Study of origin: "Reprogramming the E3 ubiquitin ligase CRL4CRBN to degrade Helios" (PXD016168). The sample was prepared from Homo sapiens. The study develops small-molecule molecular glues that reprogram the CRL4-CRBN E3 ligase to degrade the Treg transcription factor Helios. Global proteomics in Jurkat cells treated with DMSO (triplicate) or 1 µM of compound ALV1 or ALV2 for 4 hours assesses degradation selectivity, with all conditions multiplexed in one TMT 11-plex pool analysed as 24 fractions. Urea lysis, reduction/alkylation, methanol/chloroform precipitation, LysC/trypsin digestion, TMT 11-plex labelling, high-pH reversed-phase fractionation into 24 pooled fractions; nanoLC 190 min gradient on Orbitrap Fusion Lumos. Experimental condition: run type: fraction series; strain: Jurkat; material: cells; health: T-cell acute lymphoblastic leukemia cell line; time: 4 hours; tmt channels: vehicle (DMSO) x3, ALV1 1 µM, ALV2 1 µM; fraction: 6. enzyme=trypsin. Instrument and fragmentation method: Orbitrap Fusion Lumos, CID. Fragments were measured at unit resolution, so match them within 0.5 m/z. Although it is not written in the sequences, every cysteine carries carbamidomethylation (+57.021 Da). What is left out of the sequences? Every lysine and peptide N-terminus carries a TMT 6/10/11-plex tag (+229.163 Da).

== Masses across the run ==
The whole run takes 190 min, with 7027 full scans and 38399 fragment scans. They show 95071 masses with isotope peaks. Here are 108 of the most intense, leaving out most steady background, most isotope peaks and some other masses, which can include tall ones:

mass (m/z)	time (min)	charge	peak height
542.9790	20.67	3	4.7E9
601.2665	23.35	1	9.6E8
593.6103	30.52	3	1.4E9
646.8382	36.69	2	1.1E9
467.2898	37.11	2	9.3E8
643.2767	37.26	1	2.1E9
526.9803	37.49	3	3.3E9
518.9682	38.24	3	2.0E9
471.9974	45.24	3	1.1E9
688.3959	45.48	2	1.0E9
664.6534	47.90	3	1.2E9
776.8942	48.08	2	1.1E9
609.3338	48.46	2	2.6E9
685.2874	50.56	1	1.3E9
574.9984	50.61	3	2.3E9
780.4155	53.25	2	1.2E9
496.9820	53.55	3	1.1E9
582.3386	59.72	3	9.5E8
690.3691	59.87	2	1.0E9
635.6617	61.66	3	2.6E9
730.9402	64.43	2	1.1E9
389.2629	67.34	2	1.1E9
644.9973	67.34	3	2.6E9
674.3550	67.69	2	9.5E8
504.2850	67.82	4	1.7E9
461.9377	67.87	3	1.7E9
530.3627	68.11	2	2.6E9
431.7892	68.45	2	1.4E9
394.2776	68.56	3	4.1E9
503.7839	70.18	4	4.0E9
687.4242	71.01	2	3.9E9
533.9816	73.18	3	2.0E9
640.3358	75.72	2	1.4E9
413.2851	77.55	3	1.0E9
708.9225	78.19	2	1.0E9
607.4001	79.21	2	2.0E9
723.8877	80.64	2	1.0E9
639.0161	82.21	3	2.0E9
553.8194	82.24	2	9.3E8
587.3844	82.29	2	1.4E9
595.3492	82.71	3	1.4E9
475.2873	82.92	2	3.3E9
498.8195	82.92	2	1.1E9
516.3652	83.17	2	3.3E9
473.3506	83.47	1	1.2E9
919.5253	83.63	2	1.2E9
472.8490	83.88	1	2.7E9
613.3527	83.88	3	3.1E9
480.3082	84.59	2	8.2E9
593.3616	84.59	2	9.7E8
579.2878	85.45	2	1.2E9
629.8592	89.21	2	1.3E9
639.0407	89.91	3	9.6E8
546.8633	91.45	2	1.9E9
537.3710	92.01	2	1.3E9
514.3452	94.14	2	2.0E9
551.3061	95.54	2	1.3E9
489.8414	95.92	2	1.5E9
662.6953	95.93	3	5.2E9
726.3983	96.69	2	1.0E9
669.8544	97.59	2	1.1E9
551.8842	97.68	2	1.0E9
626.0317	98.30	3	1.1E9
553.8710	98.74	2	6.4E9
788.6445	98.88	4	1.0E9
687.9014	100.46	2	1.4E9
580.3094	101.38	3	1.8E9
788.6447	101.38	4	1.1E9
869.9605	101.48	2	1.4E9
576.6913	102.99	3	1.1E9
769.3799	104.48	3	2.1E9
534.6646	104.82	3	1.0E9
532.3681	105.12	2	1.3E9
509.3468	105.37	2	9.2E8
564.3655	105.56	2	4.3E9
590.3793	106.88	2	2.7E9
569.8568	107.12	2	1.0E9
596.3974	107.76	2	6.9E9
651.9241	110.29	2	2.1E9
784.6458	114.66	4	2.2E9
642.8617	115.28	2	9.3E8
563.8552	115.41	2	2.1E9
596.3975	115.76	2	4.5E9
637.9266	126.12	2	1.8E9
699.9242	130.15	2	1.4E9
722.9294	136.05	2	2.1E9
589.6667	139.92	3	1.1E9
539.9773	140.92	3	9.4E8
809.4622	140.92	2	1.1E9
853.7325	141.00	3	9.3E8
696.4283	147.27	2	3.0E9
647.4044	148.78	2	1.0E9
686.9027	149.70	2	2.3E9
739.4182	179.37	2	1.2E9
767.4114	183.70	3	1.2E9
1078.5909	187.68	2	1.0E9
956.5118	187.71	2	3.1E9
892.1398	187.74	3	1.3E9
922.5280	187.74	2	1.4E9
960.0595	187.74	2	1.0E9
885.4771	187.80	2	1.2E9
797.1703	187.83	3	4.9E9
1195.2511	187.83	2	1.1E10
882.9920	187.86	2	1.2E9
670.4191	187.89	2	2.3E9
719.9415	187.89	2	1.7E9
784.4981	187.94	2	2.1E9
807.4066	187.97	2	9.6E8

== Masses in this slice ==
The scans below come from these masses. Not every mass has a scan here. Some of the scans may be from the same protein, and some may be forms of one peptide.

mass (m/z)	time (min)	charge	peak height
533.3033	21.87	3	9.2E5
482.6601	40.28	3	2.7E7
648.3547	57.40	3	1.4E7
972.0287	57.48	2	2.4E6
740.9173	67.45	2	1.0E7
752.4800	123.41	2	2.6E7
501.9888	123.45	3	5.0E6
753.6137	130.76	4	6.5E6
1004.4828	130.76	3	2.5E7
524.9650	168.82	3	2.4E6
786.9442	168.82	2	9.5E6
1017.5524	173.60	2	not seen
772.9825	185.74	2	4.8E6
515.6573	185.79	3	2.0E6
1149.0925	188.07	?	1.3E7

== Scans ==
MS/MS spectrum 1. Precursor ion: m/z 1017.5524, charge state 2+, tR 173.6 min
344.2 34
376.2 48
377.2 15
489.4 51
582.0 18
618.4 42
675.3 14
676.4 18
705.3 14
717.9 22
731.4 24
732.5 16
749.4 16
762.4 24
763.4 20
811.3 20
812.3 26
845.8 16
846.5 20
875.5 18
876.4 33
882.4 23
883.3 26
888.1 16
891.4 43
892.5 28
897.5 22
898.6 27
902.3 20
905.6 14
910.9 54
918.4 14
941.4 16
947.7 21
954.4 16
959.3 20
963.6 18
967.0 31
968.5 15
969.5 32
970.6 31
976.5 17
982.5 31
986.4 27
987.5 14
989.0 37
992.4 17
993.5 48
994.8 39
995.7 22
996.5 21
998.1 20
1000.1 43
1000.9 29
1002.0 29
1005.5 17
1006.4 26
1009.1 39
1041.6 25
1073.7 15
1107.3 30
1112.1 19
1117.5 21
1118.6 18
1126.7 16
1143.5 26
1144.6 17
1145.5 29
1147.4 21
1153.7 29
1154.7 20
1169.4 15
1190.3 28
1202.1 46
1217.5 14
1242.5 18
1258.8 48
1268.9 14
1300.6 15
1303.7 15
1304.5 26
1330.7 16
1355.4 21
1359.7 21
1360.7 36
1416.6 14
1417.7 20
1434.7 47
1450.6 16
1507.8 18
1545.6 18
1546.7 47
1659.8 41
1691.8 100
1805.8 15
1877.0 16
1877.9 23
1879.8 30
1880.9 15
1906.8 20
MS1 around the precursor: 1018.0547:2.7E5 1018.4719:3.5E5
Assignment: NPSFSEEPWLEIK
Certainty: 99%
Not ruled out: none
Protein: Nesprin-2 (SYNE2, Q8WXH0)
Peaks accounted for: 376.2 = y1, 489.4 = y2, 618.4 = y3, 731.4 = y4, 1143.5 = y7, 1359.7 = y9, 344.2 = b1, 675.3 = b4, 762.4 = b5, 891.4 = b6, 1117.5 = b8, 1303.7 = b9, 1416.6 = b10, 1545.6 = b11, 1126.7 = y7-NH3, 377.2 = y1 13C, 892.5 = b6 13C, 1118.6 = b8 13C, 1144.6 = y7 13C

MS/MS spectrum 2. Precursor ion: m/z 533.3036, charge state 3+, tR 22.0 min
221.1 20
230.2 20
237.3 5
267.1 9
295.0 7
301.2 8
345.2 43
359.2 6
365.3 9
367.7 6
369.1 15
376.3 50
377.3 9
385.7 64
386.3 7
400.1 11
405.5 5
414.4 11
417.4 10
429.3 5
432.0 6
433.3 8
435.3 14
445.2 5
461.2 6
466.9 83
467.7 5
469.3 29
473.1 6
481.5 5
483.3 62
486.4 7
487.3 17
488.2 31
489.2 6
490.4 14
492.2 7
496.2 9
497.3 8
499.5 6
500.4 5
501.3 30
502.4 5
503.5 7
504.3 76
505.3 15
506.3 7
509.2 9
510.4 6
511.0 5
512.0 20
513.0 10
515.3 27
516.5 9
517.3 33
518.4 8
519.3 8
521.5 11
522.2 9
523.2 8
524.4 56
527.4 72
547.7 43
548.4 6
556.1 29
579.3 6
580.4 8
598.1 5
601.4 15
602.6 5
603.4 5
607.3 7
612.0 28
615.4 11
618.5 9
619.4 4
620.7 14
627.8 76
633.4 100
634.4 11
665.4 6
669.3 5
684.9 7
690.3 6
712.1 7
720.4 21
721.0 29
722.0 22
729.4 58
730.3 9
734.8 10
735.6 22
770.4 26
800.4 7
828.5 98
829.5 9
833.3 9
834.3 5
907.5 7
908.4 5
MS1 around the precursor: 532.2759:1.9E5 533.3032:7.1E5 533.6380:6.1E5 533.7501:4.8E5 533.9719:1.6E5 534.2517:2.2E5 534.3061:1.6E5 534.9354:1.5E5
Assignment: EELQVHEQK
Certainty: 99%
Not ruled out: none
Protein: Nesprin-2 (SYNE2, Q8WXH0)
Peaks accounted for: 376.3 = y1, 504.3 = y2, 633.4 = y3, 770.4 = y4, 385.7 = y4²⁺, 435.3 = y5²⁺, 499.5 = y6²⁺, 556.1 = y7²⁺, 620.7 = y8²⁺, 488.2 = b2, 601.4 = b3, 729.4 = b4, 365.3 = b4²⁺, 828.5 = b5, 483.3 = b6²⁺, 547.7 = b7²⁺, 487.3 = y2-NH3, 615.4 = y3-H2O, 527.4 = parent-H2O³⁺, 377.3 = y1 13C, 489.2 = b2 13C, 505.3 = y2 13C, 602.6 = b3 13C, 634.4 = y3 13C, 730.3 = b4 13C, 829.5 = b5 13C

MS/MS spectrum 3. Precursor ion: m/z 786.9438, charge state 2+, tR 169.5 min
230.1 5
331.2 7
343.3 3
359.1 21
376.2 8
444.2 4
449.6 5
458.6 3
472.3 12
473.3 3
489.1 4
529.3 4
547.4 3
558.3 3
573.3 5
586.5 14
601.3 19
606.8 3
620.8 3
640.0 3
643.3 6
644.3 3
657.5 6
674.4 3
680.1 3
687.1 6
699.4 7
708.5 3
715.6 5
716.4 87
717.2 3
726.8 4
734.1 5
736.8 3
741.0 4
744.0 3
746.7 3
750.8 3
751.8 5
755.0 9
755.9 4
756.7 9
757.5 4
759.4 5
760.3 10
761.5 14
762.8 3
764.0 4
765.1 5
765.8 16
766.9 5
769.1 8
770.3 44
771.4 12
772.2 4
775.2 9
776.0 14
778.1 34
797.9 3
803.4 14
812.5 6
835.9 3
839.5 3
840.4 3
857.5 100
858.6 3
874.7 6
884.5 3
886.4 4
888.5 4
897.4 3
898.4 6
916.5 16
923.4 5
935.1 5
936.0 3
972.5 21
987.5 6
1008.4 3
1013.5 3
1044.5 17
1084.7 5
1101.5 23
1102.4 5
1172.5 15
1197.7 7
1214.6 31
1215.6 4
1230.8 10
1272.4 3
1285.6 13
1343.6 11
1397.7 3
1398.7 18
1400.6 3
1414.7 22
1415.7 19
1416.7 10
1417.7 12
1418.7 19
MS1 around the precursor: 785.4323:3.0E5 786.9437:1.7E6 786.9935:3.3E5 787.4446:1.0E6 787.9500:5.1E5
Assignment: ELEDSLQQLLR
Certainty: 99%
Not ruled out: none
Protein: Nesprin-2 (SYNE2, Q8WXH0)
Peaks accounted for: 529.3 = y4, 657.5 = y5, 770.3 = y6, 857.5 = y7, 972.5 = y8, 1101.5 = y9, 1214.6 = y10, 359.1 = b1, 472.3 = b2, 601.3 = b3, 716.4 = b4, 803.4 = b5, 916.5 = b6, 1044.5 = b7, 1172.5 = b8, 1285.6 = b9, 1398.7 = b10, 839.5 = y7-H2O, 840.4 = y7-NH3, 1197.7 = y10-NH3, 898.4 = b6-H2O, 331.2 = a1, 444.2 = a2, 573.3 = a3, 778.1 = parent-H2O²⁺, 473.3 = b2 13C, 717.2 = b4 13C, 771.4 = y6 13C, 858.6 = y7 13C, 1102.4 = y9 13C, 1215.6 = y10 13C

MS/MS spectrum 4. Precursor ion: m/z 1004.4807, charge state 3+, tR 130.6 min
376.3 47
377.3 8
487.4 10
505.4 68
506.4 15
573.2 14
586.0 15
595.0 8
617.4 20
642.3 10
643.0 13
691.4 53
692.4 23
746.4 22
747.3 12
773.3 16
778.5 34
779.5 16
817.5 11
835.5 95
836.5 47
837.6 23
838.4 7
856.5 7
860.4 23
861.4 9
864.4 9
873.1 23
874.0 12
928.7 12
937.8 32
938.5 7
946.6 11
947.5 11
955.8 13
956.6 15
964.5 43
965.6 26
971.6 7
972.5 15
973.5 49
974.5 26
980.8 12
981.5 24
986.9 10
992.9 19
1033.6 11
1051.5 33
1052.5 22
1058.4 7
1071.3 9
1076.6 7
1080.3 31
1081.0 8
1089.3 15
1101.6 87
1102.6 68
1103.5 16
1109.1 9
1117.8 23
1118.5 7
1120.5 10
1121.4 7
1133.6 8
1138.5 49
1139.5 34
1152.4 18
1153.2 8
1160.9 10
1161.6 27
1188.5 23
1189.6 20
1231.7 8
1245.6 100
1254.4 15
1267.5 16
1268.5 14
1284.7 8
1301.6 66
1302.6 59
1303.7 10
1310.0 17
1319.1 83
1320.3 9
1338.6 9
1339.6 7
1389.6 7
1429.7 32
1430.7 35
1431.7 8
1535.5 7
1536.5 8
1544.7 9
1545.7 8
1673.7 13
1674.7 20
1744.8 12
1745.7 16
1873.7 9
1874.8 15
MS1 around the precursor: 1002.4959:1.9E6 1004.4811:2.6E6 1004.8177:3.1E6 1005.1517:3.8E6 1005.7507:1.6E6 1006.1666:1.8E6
Assignment: CQVENLQSLQDEAESSEGSWEK
Certainty: 99%
Not ruled out: none
Protein: Nesprin-2 (SYNE2, Q8WXH0)
Peaks accounted for: 376.3 = y1, 505.4 = y2, 691.4 = y3, 778.5 = y4, 835.5 = y5, 964.5 = y6, 1051.5 = y7, 1138.5 = y8, 1267.5 = y9, 1338.6 = y10, 955.8 = y15²⁺, 1076.6 = y17²⁺, 1133.6 = y18²⁺, 617.4 = b3, 746.4 = b4, 860.4 = b5, 973.5 = b6, 1101.6 = b7, 1188.5 = b8, 595.0 = b8²⁺, 1301.6 = b9, 1429.7 = b10, 1544.7 = b11, 1673.7 = b12, 1744.8 = b13, 873.1 = b13²⁺, 937.8 = b14²⁺, 1089.3 = b17²⁺, 1117.8 = b18²⁺, 1254.4 = b20²⁺, 1319.1 = b21²⁺, 817.5 = y5-H2O, 1120.5 = y8-H2O, 1284.7 = b9-NH3, 1080.3 = b17-H2O²⁺, 487.4 = y2-H2O or b6²⁺, 377.3 = y1 13C, 506.4 = y2 13C, 692.4 = y3 13C, 747.3 = b4 13C, 779.5 = y4 13C, 836.5 = y5 13C, 861.4 = b5 13C, 965.6 = y6 13C, 974.5 = b6 13C, 1052.5 = y7 13C, 1102.6 = b7 13C, 1121.4 = y8-H2O 13C, 1139.5 = y8 13C, 1189.6 = b8 13C, 1268.5 = y9 13C, 1302.6 = b9 13C, 1339.6 = y10 13C, 1430.7 = b10 13C, 1545.7 = b11 13C

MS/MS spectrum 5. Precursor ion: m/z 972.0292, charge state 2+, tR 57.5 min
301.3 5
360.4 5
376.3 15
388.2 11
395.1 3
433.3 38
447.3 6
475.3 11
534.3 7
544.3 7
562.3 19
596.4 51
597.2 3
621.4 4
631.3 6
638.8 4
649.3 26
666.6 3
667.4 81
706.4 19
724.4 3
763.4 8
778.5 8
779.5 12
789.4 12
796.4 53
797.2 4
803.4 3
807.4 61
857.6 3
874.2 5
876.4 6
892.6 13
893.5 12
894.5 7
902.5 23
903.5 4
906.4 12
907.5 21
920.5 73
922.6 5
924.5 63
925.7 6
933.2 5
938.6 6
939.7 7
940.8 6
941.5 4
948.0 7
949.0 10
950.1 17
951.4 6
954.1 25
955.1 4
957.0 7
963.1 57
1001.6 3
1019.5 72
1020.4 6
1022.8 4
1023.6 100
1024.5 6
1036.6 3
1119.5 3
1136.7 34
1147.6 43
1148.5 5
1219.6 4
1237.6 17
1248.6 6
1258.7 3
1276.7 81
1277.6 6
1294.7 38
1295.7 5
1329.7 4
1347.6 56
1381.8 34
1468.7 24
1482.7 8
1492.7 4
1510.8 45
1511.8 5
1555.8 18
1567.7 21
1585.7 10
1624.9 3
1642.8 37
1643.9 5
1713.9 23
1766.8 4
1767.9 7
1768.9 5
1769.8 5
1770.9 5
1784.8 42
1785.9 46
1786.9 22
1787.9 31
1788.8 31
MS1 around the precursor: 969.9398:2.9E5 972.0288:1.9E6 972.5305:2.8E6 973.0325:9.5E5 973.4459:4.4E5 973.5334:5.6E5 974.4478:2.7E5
Assignment: ASSSSGTIVQEAYGK
Certainty: 99%
Not ruled out: none
Protein: Nesprin-2 (SYNE2, Q8WXH0)
Peaks accounted for: 376.3 = y1, 433.3 = y2, 596.4 = y3, 667.4 = y4, 796.4 = y5, 924.5 = y6, 1023.6 = y7, 1136.7 = y8, 1237.6 = y9, 1294.7 = y10, 1381.8 = y11, 1468.7 = y12, 1555.8 = y13, 1642.8 = y14, 301.3 = b1, 388.2 = b2, 475.3 = b3, 562.3 = b4, 649.3 = b5, 706.4 = b6, 807.4 = b7, 920.5 = b8, 1019.5 = b9, 1147.6 = b10, 1276.7 = b11, 1347.6 = b12, 1510.8 = b13, 1567.7 = b14, 906.4 = y6-H2O, 907.5 = y6-NH3, 1624.9 = y14-H2O, 544.3 = b4-H2O, 631.3 = b5-H2O, 789.4 = b7-H2O, 902.5 = b8-H2O, 1001.6 = b9-H2O, 1258.7 = b11-H2O, 1329.7 = b12-H2O, 1492.7 = b13-H2O, 447.3 = a3, 534.3 = a4, 621.4 = a5, 779.5 = y5-NH3 or a7, 963.1 = parent-H2O²⁺, 597.2 = y3 13C, 797.2 = y5 13C, 903.5 = b8-H2O 13C, 925.7 = y6 13C, 1020.4 = b9 13C, 1024.5 = y7 13C, 1148.5 = b10 13C, 1277.6 = b11 13C, 1295.7 = y10 13C, 1511.8 = b13 13C, 1643.9 = y14 13C

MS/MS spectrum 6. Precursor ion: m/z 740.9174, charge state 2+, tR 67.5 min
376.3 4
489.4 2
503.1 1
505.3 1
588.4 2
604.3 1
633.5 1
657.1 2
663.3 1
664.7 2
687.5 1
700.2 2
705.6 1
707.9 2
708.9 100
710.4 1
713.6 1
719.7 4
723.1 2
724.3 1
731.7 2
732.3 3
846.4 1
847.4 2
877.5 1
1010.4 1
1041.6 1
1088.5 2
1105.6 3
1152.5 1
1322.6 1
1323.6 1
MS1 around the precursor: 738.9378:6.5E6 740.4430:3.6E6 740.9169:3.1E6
Assignment: VQM[Oxidation]MLQEK
Certainty: 80%
Not ruled out: VQMM[Oxidation]LQEK [10%]
These differ only in where the modification sits.
Protein: Nesprin-2 (SYNE2, Q8WXH0)
Peaks accounted for (best match): 376.3 = y1, 1105.6 = b7, 731.7 = parent-H2O²⁺

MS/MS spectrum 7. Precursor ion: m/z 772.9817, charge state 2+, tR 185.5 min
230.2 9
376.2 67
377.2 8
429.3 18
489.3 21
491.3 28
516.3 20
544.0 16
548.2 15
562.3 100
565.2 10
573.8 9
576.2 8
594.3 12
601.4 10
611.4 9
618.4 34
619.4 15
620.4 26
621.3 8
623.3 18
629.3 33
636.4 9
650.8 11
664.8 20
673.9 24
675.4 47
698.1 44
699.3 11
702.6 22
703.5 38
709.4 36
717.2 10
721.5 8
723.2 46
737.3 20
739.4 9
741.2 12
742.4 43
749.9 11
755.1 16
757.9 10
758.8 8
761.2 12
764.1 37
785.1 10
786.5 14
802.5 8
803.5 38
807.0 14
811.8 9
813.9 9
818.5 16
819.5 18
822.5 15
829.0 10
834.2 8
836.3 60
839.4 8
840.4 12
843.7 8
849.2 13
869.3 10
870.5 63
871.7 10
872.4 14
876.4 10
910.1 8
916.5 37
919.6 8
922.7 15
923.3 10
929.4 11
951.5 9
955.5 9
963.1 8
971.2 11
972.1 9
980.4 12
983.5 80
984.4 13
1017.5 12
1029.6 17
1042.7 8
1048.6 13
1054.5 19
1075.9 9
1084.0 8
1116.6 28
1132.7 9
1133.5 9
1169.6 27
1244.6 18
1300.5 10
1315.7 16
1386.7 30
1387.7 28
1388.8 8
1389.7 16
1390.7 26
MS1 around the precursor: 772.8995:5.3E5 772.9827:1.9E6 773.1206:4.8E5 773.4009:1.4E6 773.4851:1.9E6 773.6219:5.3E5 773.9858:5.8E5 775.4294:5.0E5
Assignment: AQSLLQLWK
Certainty: 99%
Not ruled out: none
Protein: Nesprin-2 (SYNE2, Q8WXH0)
Peaks accounted for: 376.2 = y1, 562.3 = y2, 675.4 = y3, 803.5 = y4, 916.5 = y5, 1029.6 = y6, 1116.6 = y7, 1244.6 = y8, 429.3 = b2, 516.3 = b3, 629.3 = b4, 742.4 = b5, 870.5 = b6, 983.5 = b7, 1169.6 = b8, 764.1 = parent-H2O²⁺, 377.2 = y1 13C, 984.4 = b7 13C

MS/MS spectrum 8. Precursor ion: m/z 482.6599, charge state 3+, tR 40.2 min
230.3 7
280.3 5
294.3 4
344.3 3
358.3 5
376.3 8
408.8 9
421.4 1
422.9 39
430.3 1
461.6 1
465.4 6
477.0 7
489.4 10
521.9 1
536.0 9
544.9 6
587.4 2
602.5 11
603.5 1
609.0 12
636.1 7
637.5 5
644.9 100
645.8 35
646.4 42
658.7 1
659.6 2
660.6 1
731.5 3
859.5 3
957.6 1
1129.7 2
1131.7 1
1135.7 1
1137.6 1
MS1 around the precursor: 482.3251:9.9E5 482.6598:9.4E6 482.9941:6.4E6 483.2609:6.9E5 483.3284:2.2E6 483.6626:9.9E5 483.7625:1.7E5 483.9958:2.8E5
Assignment: AEGKIIK
Certainty: 35%
Not ruled out: EKAGLLK [15%]; EKAGIIK [10%]
Peaks accounted for (best match): 376.3 = y1, 489.4 = y2, 602.5 = y3, 422.9 = b4²⁺, 957.6 = b5, 536.0 = b6²⁺, 358.3 = y1-H2O, 477.0 = parent-H2O³⁺, 603.5 = y3 13C

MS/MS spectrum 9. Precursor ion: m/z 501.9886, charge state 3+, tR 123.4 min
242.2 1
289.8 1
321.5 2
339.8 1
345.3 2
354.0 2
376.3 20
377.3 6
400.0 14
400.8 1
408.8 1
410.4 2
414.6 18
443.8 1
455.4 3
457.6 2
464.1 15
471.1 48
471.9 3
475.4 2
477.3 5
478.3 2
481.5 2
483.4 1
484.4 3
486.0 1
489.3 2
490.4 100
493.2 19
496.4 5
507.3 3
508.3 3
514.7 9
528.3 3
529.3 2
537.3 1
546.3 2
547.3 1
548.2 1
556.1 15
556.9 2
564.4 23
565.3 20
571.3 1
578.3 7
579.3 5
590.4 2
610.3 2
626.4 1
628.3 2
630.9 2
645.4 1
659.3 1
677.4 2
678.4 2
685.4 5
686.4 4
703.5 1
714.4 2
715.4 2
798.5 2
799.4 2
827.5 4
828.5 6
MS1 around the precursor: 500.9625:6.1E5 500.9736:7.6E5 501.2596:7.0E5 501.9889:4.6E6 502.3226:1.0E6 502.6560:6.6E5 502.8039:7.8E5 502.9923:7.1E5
Assignment: ALVSNLISTK
Certainty: 99%
Not ruled out: none
Protein: Nesprin-2 (SYNE2, Q8WXH0)
Peaks accounted for: 376.3 = y1, 477.3 = y2, 564.4 = y3, 714.4 = b5, 827.5 = b6, 414.6 = b6²⁺, 471.1 = b7²⁺, 514.7 = b8²⁺, 377.3 = y1 13C, 478.3 = y2 13C

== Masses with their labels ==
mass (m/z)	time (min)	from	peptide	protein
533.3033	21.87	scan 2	EELQVHEQK	SYNE2
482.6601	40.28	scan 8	AEGKIIK (only a guess)	-
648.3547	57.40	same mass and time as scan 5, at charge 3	ASSSSGTIVQEAYGK	SYNE2
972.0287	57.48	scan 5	ASSSSGTIVQEAYGK	SYNE2
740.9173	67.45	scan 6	VQM[Oxidation]MLQEK (site uncertain)	SYNE2
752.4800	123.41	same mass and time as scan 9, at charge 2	ALVSNLISTK	SYNE2
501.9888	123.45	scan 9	ALVSNLISTK	SYNE2
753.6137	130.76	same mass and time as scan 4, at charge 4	CQVENLQSLQDEAESSEGSWEK	SYNE2
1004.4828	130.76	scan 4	CQVENLQSLQDEAESSEGSWEK	SYNE2
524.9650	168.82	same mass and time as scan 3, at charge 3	ELEDSLQQLLR	SYNE2
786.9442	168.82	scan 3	ELEDSLQQLLR	SYNE2
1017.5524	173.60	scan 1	NPSFSEEPWLEIK	SYNE2
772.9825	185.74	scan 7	AQSLLQLWK	SYNE2
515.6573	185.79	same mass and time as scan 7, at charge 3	AQSLLQLWK	SYNE2
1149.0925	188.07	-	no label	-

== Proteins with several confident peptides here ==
- Scans 1, 2, 3, 4, 5, 6, 7 and 9: 8 peptides of Nesprin-2 (SYNE2, Q8WXH0). These scans cover residues 1684-1692, 1937-1947, 2215-2227, 3405-3414, 4155-4169, 4329-4336, 5315-5336 and 5380-5388 of its 6885 residues.